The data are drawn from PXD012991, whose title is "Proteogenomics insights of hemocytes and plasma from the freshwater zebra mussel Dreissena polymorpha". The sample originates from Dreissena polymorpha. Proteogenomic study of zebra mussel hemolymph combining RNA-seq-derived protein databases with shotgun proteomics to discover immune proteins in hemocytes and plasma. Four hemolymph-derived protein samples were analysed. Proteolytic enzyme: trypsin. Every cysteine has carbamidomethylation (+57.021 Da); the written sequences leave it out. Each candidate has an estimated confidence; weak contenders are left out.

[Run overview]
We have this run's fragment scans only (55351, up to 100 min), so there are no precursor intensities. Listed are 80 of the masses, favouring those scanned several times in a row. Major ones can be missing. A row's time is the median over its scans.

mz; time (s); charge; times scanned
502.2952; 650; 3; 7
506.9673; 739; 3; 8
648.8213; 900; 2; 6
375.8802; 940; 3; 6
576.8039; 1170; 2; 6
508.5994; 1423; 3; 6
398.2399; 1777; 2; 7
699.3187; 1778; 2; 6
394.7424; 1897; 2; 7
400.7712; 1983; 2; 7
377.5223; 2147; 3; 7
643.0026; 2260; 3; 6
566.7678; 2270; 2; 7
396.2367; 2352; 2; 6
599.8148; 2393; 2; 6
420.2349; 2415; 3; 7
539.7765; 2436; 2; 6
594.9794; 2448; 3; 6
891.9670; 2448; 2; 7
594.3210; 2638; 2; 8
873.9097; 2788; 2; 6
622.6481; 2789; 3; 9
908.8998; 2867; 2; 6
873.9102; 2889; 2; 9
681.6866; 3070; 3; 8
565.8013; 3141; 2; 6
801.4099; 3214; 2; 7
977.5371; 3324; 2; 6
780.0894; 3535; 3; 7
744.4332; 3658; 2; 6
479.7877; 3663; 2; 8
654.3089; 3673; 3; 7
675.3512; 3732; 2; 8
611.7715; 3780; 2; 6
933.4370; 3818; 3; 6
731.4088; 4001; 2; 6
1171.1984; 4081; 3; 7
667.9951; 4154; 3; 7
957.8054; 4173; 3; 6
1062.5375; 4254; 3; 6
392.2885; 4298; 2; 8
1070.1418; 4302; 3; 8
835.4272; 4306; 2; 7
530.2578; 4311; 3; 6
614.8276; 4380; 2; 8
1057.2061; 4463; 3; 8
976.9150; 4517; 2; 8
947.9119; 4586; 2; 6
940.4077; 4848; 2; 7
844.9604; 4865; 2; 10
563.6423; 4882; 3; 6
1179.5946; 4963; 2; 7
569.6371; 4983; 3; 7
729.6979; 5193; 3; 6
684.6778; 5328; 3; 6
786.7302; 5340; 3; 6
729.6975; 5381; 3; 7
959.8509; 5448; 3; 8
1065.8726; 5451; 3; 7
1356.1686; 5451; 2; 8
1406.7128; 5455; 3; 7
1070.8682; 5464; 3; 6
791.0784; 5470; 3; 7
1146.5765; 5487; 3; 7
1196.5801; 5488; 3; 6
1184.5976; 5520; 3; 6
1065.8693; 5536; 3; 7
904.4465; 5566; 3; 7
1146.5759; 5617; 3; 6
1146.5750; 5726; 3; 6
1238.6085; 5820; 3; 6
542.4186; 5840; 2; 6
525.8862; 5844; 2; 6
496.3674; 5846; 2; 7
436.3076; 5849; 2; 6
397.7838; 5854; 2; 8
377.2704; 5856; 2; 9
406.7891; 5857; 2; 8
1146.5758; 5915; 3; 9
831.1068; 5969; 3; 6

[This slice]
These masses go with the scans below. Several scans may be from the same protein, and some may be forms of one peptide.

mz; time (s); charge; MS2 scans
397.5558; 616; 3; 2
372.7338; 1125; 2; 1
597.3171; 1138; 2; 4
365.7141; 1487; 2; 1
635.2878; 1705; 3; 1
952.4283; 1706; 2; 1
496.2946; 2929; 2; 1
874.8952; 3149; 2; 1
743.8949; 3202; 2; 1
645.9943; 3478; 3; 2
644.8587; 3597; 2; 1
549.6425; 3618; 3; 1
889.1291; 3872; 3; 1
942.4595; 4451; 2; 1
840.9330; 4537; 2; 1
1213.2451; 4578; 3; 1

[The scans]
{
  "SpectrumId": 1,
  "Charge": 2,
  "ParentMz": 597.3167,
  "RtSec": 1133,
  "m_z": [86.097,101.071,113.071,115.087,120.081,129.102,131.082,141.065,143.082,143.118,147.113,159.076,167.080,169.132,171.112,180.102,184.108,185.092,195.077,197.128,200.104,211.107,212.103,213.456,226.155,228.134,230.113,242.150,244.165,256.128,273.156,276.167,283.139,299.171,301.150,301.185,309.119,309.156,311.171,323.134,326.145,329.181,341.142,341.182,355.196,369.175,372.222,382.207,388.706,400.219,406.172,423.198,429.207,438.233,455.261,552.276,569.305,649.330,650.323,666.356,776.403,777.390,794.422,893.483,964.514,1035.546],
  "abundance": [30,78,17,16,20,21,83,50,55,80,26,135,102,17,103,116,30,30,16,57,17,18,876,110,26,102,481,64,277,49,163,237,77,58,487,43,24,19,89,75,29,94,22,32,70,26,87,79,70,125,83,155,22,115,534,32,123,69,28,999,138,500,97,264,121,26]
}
Fragment annotation: none made
Rank 1: unassigned

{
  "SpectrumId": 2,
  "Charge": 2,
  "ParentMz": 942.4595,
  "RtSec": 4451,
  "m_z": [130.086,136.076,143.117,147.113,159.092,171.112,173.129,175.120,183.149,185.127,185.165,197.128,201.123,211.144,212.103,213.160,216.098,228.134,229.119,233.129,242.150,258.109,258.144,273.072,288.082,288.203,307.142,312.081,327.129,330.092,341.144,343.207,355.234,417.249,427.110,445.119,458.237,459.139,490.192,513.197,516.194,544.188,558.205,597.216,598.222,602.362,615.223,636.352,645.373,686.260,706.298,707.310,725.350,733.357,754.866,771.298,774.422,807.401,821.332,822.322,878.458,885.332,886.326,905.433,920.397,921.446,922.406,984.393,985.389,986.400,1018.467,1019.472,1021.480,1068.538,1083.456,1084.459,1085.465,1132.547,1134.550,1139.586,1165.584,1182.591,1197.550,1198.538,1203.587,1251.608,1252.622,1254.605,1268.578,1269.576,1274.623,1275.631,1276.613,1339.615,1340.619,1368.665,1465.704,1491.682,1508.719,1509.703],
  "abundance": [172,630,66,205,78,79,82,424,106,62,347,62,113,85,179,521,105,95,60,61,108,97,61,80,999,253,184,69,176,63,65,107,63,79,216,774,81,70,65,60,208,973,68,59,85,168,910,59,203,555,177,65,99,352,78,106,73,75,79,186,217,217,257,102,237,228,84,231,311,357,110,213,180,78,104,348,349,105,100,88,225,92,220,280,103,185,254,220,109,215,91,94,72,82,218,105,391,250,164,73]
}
Fragment annotation: none made
Rank 1: no peptide assigned

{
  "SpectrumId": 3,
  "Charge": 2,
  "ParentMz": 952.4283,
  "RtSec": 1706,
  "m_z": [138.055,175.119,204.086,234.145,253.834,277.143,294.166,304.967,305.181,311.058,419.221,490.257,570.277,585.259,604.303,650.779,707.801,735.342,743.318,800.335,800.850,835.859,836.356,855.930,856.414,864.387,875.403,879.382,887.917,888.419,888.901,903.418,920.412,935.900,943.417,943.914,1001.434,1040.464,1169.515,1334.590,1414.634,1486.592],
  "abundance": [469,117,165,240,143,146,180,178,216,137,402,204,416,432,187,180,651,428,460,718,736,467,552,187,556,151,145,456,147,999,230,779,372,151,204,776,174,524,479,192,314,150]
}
Fragment annotation: 234.145: y(2) +SK | 305.181: y(3) +A | 419.221: y(4) +N | 490.257: y(5) +A | 604.303: y(6) +N | 735.342: y(7) +M | 864.387: y(8) +E | 1001.434: y(9) +H | 1334.590: y(12) +GFE | 294.166: b(2) +HR | 570.277: b(4) +FE | 903.418: b(7) +GFE | 1040.464: b(8) +H | 1169.515: b(9) +E | 585.259: b(9)^2 | 650.779: b(10)^2 +M | 707.801: b(11)^2 +N | 743.318: b(12)^2 +A | 800.335: b(13)^2 +N | 835.859: b(14)^2 +A | 879.382: b(15)^2 +S | 277.143: b(2)-NH3 | 943.417: precursor-H2O^2 | 943.914: precursor-NH3^2 | 836.356: b(14)^2+i
Rank 1: HRFEGFEHEMNANASK - confident
Protein: Uncharacterized protein (DPMN_099617, A0A9D4LF77)

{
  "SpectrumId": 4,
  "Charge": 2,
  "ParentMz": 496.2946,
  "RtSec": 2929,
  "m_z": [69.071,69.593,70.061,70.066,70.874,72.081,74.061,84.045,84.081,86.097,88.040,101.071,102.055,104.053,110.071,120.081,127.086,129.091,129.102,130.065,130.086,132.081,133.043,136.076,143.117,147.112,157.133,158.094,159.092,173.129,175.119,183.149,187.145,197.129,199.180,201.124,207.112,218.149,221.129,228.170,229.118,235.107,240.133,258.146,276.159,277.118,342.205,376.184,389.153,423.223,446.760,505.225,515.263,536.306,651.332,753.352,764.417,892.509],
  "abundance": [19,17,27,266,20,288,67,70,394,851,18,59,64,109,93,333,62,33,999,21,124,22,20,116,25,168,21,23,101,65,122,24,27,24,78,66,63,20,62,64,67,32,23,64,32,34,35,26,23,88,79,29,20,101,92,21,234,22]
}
Fragment annotation: 147.112: y(1) +K | 423.223: y(3) +FE | 536.306: y(4) +I | 651.332: y(5) +D | 764.417: y(6) +I | 892.509: y(7) +K | 446.760: y(7)^2 | 228.170: b(2) +VK | 129.102: y(1)-H2O | 130.086: y(1)-NH3 | 258.146: y(2)-H2O | 201.124: ID-CO internal | 229.118: ID internal | 277.118: FE internal | 376.184: DIF internal | 505.225: DIFE internal | 72.081: V immonium | 84.045: E-H2O immonium | 84.081: K-NH3 immonium | 86.097: L/I immonium | 88.040: D immonium | 102.055: E immonium | 120.081: F immonium
Rank 1: VKIDIFEK - confident
Protein: Prenylcysteine lyase domain-containing protein (DPMN_011423, A0A9D4N3L3)

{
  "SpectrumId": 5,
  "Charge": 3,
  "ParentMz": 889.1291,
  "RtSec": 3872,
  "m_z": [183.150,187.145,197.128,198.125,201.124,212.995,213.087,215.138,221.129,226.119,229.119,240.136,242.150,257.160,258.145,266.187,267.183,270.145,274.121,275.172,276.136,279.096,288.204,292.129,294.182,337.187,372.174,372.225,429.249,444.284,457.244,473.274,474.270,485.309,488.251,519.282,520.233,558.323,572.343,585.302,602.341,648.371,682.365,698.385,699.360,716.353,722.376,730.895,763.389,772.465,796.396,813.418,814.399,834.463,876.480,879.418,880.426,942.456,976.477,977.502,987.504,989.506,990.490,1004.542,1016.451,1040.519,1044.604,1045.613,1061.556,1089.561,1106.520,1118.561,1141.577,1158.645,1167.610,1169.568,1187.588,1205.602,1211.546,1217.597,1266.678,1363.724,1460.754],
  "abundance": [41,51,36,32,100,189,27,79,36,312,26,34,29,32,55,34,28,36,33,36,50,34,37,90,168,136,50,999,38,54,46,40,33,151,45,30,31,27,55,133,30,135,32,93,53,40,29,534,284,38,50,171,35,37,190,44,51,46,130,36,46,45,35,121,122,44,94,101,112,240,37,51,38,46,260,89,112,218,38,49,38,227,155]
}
Fragment annotation: 275.172: y(2) +QK | 372.225: y(3) +P | 485.309: y(4) +L | 648.371: y(5) +Y | 763.389: y(6) +D | 876.480: y(7) +I | 1004.542: y(8) +Q | 1167.610: y(9) +Y | 1266.678: y(10) +V | 1363.724: y(11) +P | 682.365: y(11)^2 | 1460.754: y(12) +P | 730.895: y(12)^2 | 473.274: b(5) | 572.343: b(6) +V | 772.465: b(8) +SL | 1061.556: b(11) +SSD | 1118.561: b(12) +G | 1205.602: b(13) +S | 257.160: y(2)-H2O | 258.145: y(2)-NH3 | 987.504: y(8)-NH3 | 722.376: y(12)-NH3^2 | 267.183: b(3)-H2O | 1187.588: b(13)-H2O | 197.128: PV internal | 198.125: PQ-CO internal | 201.124: VT internal | 226.119: PQ internal | 229.119: ID internal | 242.150: QI internal | 279.096: DY internal | 292.129: YQ internal | 294.182: PPV internal | 457.244: PPVY internal | 488.251: PVYQ internal | 585.302: PPVYQ internal | 698.385: PPVYQI internal
Rank 1: GKVTSVSLSSDGSPPVYQIDYLPQK - confident
Protein: Prenylcysteine lyase domain-containing protein (DPMN_011423, A0A9D4N3L3)

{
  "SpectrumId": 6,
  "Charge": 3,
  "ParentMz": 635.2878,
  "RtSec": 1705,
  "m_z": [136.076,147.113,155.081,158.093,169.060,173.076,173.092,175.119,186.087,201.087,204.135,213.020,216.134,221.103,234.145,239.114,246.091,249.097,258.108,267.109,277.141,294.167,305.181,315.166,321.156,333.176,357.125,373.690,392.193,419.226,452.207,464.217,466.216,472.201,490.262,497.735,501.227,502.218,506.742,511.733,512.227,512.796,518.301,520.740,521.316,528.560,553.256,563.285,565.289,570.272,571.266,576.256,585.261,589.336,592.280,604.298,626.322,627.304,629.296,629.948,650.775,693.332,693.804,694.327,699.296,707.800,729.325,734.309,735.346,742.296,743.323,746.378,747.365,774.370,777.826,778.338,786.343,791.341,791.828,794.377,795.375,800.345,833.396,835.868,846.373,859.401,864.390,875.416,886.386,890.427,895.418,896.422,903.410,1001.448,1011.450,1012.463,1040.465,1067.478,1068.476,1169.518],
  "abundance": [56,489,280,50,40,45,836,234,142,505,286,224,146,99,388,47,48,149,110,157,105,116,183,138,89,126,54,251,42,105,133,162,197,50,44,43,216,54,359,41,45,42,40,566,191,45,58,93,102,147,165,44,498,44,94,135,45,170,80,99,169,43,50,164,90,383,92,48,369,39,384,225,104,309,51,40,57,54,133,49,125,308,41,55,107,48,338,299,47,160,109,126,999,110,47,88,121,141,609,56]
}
The same neutral mass as scan 3, in a different charge state and at about the same time. Recurring here: that scan's y(2), y(3), y(4), y(5), y(6), y(7), y(8) and y(9).
Fragment annotation: 147.113: y(1) +K | 234.145: y(2) +S | 305.181: y(3) +A | 419.226: y(4) +N | 490.262: y(5) +A | 604.298: y(6) +N | 735.346: y(7) +M | 864.390: y(8) +E | 1001.448: y(9) +H | 501.227: y(9)^2 | 294.167: b(2) +HR | 570.272: b(4) +FE | 627.304: b(5) +G | 774.370: b(6) +F | 903.410: b(7) +E | 452.207: b(7)^2 | 1040.465: b(8) +H | 520.740: b(8)^2 | 1169.518: b(9) +E | 585.261: b(9)^2 | 650.775: b(10)^2 +M | 707.800: b(11)^2 +N | 743.323: b(12)^2 +A | 800.345: b(13)^2 +N | 835.868: b(14)^2 +A | 216.134: y(2)-H2O | 846.373: y(8)-H2O | 277.141: b(2)-NH3 | 553.256: b(4)-NH3 | 886.386: b(7)-NH3 | 511.733: b(8)-H2O^2 | 512.227: b(8)-NH3^2 | 576.256: b(9)-H2O^2 | 699.296: b(11)-NH3^2 | 734.309: b(12)-H2O^2 | 791.341: b(13)-H2O^2 | 791.828: b(13)-NH3^2 | 746.378: a(6) | 875.416: a(7) | 158.093: NA-CO internal | 186.087: NA internal | 239.114: EH-CO internal | 246.091: MN internal | 249.097: EH-H2O internal | 267.109: EH internal
Rank 1: HRFEGFEHEMNANASK - confident
Protein: Uncharacterized protein (DPMN_099617, A0A9D4LF77)
Likely interfering peptide: AEGDTTEVMEGK, 2+, precursor 633.78. Ions: 201.087: b(2) | 204.135: y(2) | 258.108: b(3) | 333.176: y(3) | 464.217: y(4) | 563.285: y(5)

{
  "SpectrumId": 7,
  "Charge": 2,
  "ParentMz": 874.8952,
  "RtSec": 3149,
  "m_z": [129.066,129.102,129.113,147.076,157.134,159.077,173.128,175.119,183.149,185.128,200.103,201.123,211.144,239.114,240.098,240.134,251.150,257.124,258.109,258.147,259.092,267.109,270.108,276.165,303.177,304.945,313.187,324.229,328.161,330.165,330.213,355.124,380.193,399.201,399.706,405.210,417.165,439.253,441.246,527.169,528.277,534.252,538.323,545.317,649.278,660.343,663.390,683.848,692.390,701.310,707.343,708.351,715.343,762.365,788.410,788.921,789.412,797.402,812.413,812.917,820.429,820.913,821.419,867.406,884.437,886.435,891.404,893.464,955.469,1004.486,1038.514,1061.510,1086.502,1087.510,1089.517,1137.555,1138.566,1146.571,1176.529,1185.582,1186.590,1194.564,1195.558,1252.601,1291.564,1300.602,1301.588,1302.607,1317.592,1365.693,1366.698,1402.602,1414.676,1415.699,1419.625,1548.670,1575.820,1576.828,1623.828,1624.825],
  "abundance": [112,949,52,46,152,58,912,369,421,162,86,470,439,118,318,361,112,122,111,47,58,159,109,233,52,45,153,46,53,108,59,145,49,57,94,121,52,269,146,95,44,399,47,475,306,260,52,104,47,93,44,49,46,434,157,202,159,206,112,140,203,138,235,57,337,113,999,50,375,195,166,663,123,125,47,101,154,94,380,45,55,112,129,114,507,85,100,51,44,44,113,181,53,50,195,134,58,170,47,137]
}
Fragment annotation: 175.119: y(1) +R | 276.165: y(2) +T | 405.210: y(3) +E | 534.252: y(4) +E | 649.278: y(5) +D | 762.365: y(6) +L | 891.404: y(7) +E | 1004.486: y(8) +I | 1061.510: y(9) +G | 1176.529: y(10) +D | 1291.564: y(11) +D | 1419.625: y(12) +Q | 1548.670: y(13) +E | 201.123: b(2) +SL | 330.165: b(3) +E | 1402.602: y(12)-NH3 | 701.310: y(12)-H2O^2 | 173.128: a(2) | 129.113: R immonium
Rank 1: SLEQDDGIELDEETR - confident
Protein: Enolase-phosphatase E1 (DPMN_088339, A0A9D4QWB2)

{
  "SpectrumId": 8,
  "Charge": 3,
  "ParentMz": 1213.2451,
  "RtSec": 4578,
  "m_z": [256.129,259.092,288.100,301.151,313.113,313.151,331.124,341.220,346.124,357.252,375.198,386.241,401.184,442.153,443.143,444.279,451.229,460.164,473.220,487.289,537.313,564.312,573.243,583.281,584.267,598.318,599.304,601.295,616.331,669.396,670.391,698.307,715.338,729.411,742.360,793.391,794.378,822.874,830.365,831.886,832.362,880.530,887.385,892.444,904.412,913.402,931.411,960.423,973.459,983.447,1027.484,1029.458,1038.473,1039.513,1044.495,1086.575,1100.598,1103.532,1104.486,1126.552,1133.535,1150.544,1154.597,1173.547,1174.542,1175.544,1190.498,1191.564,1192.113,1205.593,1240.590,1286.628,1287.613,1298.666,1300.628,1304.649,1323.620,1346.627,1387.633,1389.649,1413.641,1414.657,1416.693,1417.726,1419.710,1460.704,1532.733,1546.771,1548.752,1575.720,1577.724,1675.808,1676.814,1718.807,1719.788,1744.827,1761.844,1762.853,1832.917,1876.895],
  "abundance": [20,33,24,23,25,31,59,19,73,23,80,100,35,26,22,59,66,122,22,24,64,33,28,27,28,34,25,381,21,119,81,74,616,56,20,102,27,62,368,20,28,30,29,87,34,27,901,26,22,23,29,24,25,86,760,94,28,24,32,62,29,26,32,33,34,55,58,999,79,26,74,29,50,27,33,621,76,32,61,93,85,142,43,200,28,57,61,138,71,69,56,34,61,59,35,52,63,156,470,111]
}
Fragment annotation: 375.198: y(3) +EAR | 601.295: y(5) +PE | 301.151: y(5)^2 | 715.338: y(6) +N | 830.365: y(7) +D | 931.411: y(8) +T | 1044.495: y(9) +L | 1191.564: y(10) +F | 1304.649: y(11) +L | 1417.726: y(12) +I | 1546.771: y(13) +E | 1675.808: y(14) +E | 1762.853: y(15) +S | 1876.895: y(16) +N | 386.241: b(3) +TIK(carb) | 487.289: b(4) +T | 616.331: b(5) +E | 729.411: b(6) +I | 1100.598: b(9) +EKN | 1460.704: b(12) +CEA | 1575.720: b(13) +D | 831.886: b(14)^2 +S | 1761.844: b(15) +V | 583.281: y(5)-H2O | 584.267: y(5)-NH3 | 698.307: y(6)-NH3 | 913.402: y(8)-H2O | 1173.547: y(10)-H2O | 1174.542: y(10)-NH3 | 1286.628: y(11)-H2O | 1287.613: y(11)-NH3 | 598.318: b(5)-H2O | 599.304: b(5)-NH3 | 822.874: b(14)-H2O^2 | 1744.827: b(15)-NH3 | 259.092: EE internal | 313.113: NSE-H2O internal | 331.124: NSE internal | 346.124: SEE internal | 460.164: NSEE internal | 1676.814: y(14)+i
Rank 1: TIK(carb)TEIEKNCEADSVNSEEILFLTDNPEEAR - fairly confident
Protein: Enolase-phosphatase E1 (DPMN_088339, A0A9D4QWB2)

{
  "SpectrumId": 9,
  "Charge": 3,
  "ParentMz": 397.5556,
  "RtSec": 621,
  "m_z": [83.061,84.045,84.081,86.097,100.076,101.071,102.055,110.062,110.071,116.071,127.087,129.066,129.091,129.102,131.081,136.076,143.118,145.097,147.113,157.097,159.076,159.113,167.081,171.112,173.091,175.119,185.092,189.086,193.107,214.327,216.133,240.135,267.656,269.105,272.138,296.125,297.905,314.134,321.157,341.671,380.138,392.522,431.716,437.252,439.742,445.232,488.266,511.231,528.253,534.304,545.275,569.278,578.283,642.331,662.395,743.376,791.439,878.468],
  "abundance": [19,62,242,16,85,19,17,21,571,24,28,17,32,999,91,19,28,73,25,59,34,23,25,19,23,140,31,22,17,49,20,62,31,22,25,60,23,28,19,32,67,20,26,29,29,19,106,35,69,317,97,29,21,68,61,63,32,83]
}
Fragment annotation: 175.119: y(1) +R | 437.252: y(3) +VY | 534.304: y(4) +P | 267.656: y(4)^2 | 662.395: y(5) +K | 791.439: y(6) +E | 878.468: y(7) +S | 439.742: y(7)^2 | 488.266: y(8)^2 +P | 216.133: b(2) +SK | 157.097: b(3)^2 +P | 321.157: y(2)-NH3 | 296.125: PSE-H2O internal | 314.134: PSE internal | 84.045: E-H2O immonium | 84.081: K-NH3 immonium | 102.055: E immonium | 136.076: Y immonium
Rank 1: SKPSEKPVYR - confident
Protein: Prenylcysteine lyase domain-containing protein (DPMN_011423, A0A9D4N3L3)

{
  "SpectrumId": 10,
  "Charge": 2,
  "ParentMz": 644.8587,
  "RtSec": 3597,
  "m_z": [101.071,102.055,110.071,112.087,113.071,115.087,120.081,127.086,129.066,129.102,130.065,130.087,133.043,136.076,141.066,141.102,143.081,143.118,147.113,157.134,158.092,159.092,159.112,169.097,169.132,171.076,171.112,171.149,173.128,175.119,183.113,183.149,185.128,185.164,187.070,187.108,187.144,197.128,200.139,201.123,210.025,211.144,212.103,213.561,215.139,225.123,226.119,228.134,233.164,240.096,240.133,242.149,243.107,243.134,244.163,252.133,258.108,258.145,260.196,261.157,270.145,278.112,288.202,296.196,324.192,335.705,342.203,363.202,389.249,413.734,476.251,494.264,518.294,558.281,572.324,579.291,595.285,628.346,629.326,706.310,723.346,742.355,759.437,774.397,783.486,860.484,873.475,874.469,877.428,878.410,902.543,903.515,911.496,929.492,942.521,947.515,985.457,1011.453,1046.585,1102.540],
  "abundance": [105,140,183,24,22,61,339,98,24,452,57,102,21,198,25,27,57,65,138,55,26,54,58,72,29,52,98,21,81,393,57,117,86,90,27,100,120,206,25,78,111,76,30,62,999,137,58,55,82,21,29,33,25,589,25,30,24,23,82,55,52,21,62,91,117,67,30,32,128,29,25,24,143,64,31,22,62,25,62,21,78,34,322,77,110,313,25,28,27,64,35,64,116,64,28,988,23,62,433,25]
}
Fragment annotation: 175.119: y(1) +R | 288.202: y(2) +I | 389.249: y(3) +T | 518.294: y(4) +E | 759.437: y(6) +LQ | 860.484: y(7) +T | 947.515: y(8) +S | 1046.585: y(9) +V | 243.134: b(2) +EL | 342.203: b(3) +V | 158.092: y(1)-NH3 | 628.346: y(5)-H2O | 629.326: y(5)-NH3 | 225.123: b(2)-H2O | 324.192: b(3)-H2O | 102.055: a(1) | 215.139: a(2) | 159.112: VS-CO internal | 169.097: VS-H2O internal | 187.108: VS internal | 240.096: QE-H2O internal | 242.149: LQ internal | 258.108: QE internal | 101.071: Q immonium | 112.087: R-NH3 immonium
Rank 1: ELVSTLQETIR - confident
Protein: Dynactin subunit 1 (DPMN_098470, A0A9D4LD31)

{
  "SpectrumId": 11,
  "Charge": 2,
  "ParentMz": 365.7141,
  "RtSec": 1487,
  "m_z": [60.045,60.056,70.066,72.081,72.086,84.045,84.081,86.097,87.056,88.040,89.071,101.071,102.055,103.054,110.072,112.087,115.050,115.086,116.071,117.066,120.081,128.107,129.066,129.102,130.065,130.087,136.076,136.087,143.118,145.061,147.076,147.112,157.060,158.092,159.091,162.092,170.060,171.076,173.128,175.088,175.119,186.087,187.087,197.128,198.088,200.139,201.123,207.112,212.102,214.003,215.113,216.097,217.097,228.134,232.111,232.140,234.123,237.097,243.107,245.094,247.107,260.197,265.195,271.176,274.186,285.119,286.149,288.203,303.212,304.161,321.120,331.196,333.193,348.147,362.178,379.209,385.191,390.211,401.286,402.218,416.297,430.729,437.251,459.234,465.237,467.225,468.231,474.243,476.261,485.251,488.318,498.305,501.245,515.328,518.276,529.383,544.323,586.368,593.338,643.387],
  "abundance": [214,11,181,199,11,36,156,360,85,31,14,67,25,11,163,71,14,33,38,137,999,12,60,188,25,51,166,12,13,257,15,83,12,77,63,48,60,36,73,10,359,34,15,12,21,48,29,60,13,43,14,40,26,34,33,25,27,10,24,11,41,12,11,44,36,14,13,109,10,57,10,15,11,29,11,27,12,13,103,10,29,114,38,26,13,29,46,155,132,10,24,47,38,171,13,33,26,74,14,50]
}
Fragment annotation: 175.119: y(1) +R | 288.203: y(2) +I | 401.286: y(3) +L | 515.328: y(4) +N | 586.368: y(5) +A | 643.387: y(6) +G | 145.061: b(2) +SG | 216.097: b(3) +A | 158.092: y(1)-NH3 | 271.176: y(2)-NH3 | 498.305: y(4)-NH3 | 198.088: b(3)-H2O | 60.045: a(1) | 117.066: a(2) | 243.107: GAN internal | 86.097: L/I immonium | 87.056: N immonium | 112.087: R-NH3 immonium
Rank 1: SGANLIR - fairly confident
Protein: Prenylcysteine lyase domain-containing protein (DPMN_011423, A0A9D4N3L3)

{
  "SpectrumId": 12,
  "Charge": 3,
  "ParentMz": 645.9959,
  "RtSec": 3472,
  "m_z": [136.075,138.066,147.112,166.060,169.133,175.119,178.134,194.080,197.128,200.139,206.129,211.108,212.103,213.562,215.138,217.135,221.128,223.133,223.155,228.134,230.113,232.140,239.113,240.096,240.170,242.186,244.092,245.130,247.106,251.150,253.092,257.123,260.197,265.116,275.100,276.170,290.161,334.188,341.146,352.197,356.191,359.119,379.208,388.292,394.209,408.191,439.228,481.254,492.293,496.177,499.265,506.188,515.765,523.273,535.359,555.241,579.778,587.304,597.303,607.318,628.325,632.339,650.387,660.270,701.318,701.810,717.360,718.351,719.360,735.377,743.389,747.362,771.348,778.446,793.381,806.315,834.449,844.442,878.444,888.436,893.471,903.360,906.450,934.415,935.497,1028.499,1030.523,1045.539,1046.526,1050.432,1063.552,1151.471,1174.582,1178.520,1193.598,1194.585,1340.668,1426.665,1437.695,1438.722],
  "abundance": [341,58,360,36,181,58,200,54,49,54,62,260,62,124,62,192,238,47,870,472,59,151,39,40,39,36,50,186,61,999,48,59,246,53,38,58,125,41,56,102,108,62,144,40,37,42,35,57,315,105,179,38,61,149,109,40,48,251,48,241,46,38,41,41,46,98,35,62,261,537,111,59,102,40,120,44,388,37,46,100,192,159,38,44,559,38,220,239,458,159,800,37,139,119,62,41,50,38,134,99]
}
Fragment annotation: 147.112: y(1) +K | 260.197: y(2) +I | 388.292: y(3) +K | 535.359: y(4) +F | 650.387: y(5) +D | 778.446: y(6) +Q | 893.471: y(7) +D | 1030.523: y(8) +H | 515.765: y(8)^2 | 1193.598: y(9) +Y | 597.303: y(9)^2 | 1340.668: y(10) +F | 719.360: y(11)^2 +P | 251.150: b(2) +HL | 352.197: b(3) +T | 499.265: b(4) +F | 743.389: b(6) +PF | 906.450: b(7) +Y | 579.778: b(9)^2 +HD | 701.318: b(11)^2 +QD | 242.186: y(2)-H2O | 334.188: b(3)-H2O | 481.254: b(4)-H2O | 888.436: b(7)-H2O | 223.155: a(2) | 359.119: DQD internal | 408.191: PFY internal | 496.177: HDQD internal | 506.188: DQDF internal | 136.075: Y immonium
Rank 1: HLTFPFYHDQDFKIK - leaning

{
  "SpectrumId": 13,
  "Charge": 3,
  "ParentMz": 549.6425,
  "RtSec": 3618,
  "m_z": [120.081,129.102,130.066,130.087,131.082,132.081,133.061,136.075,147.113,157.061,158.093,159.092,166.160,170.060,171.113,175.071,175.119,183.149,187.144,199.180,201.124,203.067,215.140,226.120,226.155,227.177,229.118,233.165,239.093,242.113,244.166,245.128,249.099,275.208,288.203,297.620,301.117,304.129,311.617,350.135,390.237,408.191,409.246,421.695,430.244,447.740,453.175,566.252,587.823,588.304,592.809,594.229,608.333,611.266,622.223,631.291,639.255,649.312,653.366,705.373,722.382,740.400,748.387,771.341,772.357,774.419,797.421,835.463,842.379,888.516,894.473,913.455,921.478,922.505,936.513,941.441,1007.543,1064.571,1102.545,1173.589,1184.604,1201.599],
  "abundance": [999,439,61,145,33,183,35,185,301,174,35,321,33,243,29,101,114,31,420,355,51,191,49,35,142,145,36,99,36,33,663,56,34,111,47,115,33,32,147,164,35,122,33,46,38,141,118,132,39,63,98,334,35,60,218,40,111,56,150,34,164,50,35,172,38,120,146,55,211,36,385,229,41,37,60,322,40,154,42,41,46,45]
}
Fragment annotation: 147.113: y(1) +K | 275.208: y(2) +K | 390.237: y(3) +D | 608.333: y(5) +AF | 722.382: y(6) +N | 835.463: y(7) +I | 936.513: y(8) +T | 1007.543: y(9) +A | 1064.571: y(10) +G | 227.177: b(2) +LL | 129.102: y(1)-H2O | 130.087: y(1)-NH3 | 587.823: y(11)-H2O^2 | 588.304: y(11)-NH3^2 | 199.180: a(2) | 120.081: F immonium
Rank 1: LLLDQGATINAFDKK - confident
Protein: Uncharacterized protein (DPMN_063559, A0A9D4CAR2)

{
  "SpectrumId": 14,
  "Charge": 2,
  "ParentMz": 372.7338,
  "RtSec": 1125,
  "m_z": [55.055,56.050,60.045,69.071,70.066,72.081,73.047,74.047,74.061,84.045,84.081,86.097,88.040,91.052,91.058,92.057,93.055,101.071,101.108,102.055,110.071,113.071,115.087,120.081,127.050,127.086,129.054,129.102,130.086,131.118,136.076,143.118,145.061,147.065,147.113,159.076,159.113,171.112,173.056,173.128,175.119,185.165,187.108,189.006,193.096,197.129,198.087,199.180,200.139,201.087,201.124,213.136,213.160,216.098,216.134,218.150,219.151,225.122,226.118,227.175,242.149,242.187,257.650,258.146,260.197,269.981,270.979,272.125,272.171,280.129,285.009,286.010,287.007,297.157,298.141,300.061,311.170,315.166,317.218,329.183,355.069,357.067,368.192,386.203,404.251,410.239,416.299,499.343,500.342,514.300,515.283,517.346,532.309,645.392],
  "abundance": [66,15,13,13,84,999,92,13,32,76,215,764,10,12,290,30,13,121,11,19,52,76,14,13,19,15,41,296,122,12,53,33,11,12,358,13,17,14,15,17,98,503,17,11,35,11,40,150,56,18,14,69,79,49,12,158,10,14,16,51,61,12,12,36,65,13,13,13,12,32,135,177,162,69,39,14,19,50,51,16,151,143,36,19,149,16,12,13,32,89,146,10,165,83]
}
Fragment annotation: 147.113: y(1) +K | 218.150: y(2) +A | 317.218: y(3) +V | 404.251: y(4) +S | 532.309: y(5) +Q | 645.392: y(6) +L | 213.160: b(2) +VL | 129.102: y(1)-H2O | 130.086: y(1)-NH3 | 200.139: y(2)-H2O | 201.124: y(2)-NH3 | 514.300: y(5)-H2O | 515.283: y(5)-NH3 | 257.650: y(5)-H2O^2 | 258.146: y(5)-NH3^2 | 410.239: b(4)-H2O | 185.165: a(2) | 143.118: VA-CO internal | 159.113: SV-CO internal | 171.112: VA internal | 187.108: SV internal | 198.087: QS-H2O internal | 216.098: QS internal | 242.149: LQ internal | 297.157: QSV-H2O internal | 311.170: LQS-H2O internal | 315.166: QSV internal | 329.183: LQS internal | 386.203: QSVA internal | 60.045: S immonium | 72.081: V immonium | 84.045: Q-NH3 immonium | 84.081: K-NH3 immonium | 86.097: L/I immonium | 101.071: Q immonium | 101.108: K immonium | 219.151: y(2)+i
Rank 1: VLQSVAK - confident
Protein: non-specific serine/threonine protein kinase (DPMN_117546, A0A9D4QVS6)

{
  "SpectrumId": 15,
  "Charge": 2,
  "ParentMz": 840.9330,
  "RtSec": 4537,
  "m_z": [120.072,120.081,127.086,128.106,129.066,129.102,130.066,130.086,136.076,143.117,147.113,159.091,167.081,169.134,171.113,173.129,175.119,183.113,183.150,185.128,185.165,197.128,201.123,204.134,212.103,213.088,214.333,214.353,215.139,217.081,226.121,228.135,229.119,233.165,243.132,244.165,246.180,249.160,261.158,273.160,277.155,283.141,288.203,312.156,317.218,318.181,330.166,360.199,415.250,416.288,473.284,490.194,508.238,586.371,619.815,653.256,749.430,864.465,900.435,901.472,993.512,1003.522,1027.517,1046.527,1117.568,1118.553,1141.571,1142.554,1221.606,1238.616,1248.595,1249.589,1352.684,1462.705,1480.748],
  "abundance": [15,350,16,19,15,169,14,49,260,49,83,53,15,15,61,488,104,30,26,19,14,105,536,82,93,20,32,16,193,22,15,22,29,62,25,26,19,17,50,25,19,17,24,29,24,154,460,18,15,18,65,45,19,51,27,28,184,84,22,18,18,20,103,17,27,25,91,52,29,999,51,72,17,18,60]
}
Fragment annotation: 175.119: y(1) +R | 360.199: y(3) +NA | 473.284: y(4) +L | 586.371: y(5) +I | 749.430: y(6) +Y | 864.465: y(7) +D | 1027.517: y(8) +Y | 1141.571: y(9) +N | 1238.616: y(10) +P | 619.815: y(10)^2 | 1480.748: y(12) +EI | 201.123: b(2) +TV | 330.166: b(3) +E | 1221.606: y(10)-NH3 | 183.113: b(2)-H2O | 312.156: b(3)-H2O | 173.129: a(2) | 212.103: PN internal | 215.139: EI-CO internal | 228.135: LN internal | 229.119: VE internal | 243.132: EI internal | 249.160: YI-CO internal | 277.155: YI internal | 490.194: PNYD internal | 653.256: PNYDY internal | 136.076: Y immonium
Rank 1: TVEIPNYDYILNAR - confident
Protein: uridine/cytidine kinase (DPMN_154481, A0A9D4J9Y5)

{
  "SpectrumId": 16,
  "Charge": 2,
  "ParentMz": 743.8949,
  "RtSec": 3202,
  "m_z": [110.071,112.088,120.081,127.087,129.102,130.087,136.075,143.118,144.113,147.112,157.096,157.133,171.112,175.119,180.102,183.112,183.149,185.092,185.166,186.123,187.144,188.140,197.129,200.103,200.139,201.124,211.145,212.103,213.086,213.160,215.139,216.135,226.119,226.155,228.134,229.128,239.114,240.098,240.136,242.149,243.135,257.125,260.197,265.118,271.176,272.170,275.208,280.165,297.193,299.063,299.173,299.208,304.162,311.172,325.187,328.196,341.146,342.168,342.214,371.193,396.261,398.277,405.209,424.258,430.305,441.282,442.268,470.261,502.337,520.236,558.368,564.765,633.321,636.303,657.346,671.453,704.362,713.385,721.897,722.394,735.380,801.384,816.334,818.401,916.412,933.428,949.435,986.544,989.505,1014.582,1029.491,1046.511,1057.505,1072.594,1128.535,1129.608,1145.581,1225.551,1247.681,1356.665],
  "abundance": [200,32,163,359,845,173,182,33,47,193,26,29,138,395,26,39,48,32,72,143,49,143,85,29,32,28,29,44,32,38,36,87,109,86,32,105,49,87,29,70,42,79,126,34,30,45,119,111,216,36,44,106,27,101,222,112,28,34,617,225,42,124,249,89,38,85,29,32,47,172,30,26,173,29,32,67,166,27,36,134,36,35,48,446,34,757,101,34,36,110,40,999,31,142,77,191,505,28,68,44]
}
Fragment annotation: 147.112: y(1) +K | 260.197: y(2) +I | 430.305: y(4) +AV | 558.368: y(5) +Q | 671.453: y(6) +I | 1014.582: y(9) +DEV | 816.334: b(7) | 1128.535: b(10) +IQA | 564.765: b(10)^2 | 129.102: y(1)-H2O | 130.087: y(1)-NH3 | 441.282: y(8)-H2O^2 | 520.236: b(9)-H2O^2 | 735.380: precursor-NH3^2
Rank 1: DDNKDEVIQAVIK - fairly confident
Protein: Enolase-phosphatase E1 (DPMN_088339, A0A9D4QWB2)

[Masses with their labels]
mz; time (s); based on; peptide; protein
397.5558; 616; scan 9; SKPSEKPVYR; Prenylcysteine lyase domain-containing protein (A0A9D4N3L3)
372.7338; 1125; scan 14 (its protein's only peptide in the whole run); VLQSVAK; non-specific serine/threonine protein kinase (A0A9D4QVS6) (rests on one peptide)
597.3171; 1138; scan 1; unknown; -
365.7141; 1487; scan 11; SGANLIR; Prenylcysteine lyase domain-containing protein (A0A9D4N3L3)
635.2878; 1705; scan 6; HRFEGFEHEMNANASK; Uncharacterized protein (A0A9D4LF77)
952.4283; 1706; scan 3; HRFEGFEHEMNANASK; Uncharacterized protein (A0A9D4LF77)
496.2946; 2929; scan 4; VKIDIFEK; Prenylcysteine lyase domain-containing protein (A0A9D4N3L3)
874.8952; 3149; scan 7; SLEQDDGIELDEETR; Enolase-phosphatase E1 (A0A9D4QWB2)
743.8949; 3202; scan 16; DDNKDEVIQAVIK; Enolase-phosphatase E1 (A0A9D4QWB2)
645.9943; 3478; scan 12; HLTFPFYHDQDFKIK (uncertain); -
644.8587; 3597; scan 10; ELVSTLQETIR; Dynactin subunit 1 (A0A9D4LD31)
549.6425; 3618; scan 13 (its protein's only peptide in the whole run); LLLDQGATINAFDKK; Uncharacterized protein (A0A9D4CAR2) (rests on one peptide)
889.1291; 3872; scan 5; GKVTSVSLSSDGSPPVYQIDYLPQK; Prenylcysteine lyase domain-containing protein (A0A9D4N3L3)
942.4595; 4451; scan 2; unknown; -
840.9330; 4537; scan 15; TVEIPNYDYILNAR; uridine/cytidine kinase (A0A9D4J9Y5)
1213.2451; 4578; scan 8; TIK(carb)TEIEKNCEADSVNSEEILFLTDNPEEAR; Enolase-phosphatase E1 (A0A9D4QWB2)

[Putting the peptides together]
- Scans 4, 5, 9 and 11: 4 peptides of Prenylcysteine lyase domain-containing protein (DPMN_011423, A0A9D4N3L3). These scans cover residues 59-66, 264-295 and 391-400 of its 501 residues.
- Scans 7, 8 and 16: 3 peptides of Enolase-phosphatase E1 (DPMN_088339, A0A9D4QWB2). These scans cover residues 91-103, 203-233 and 248-262 of its 338 residues.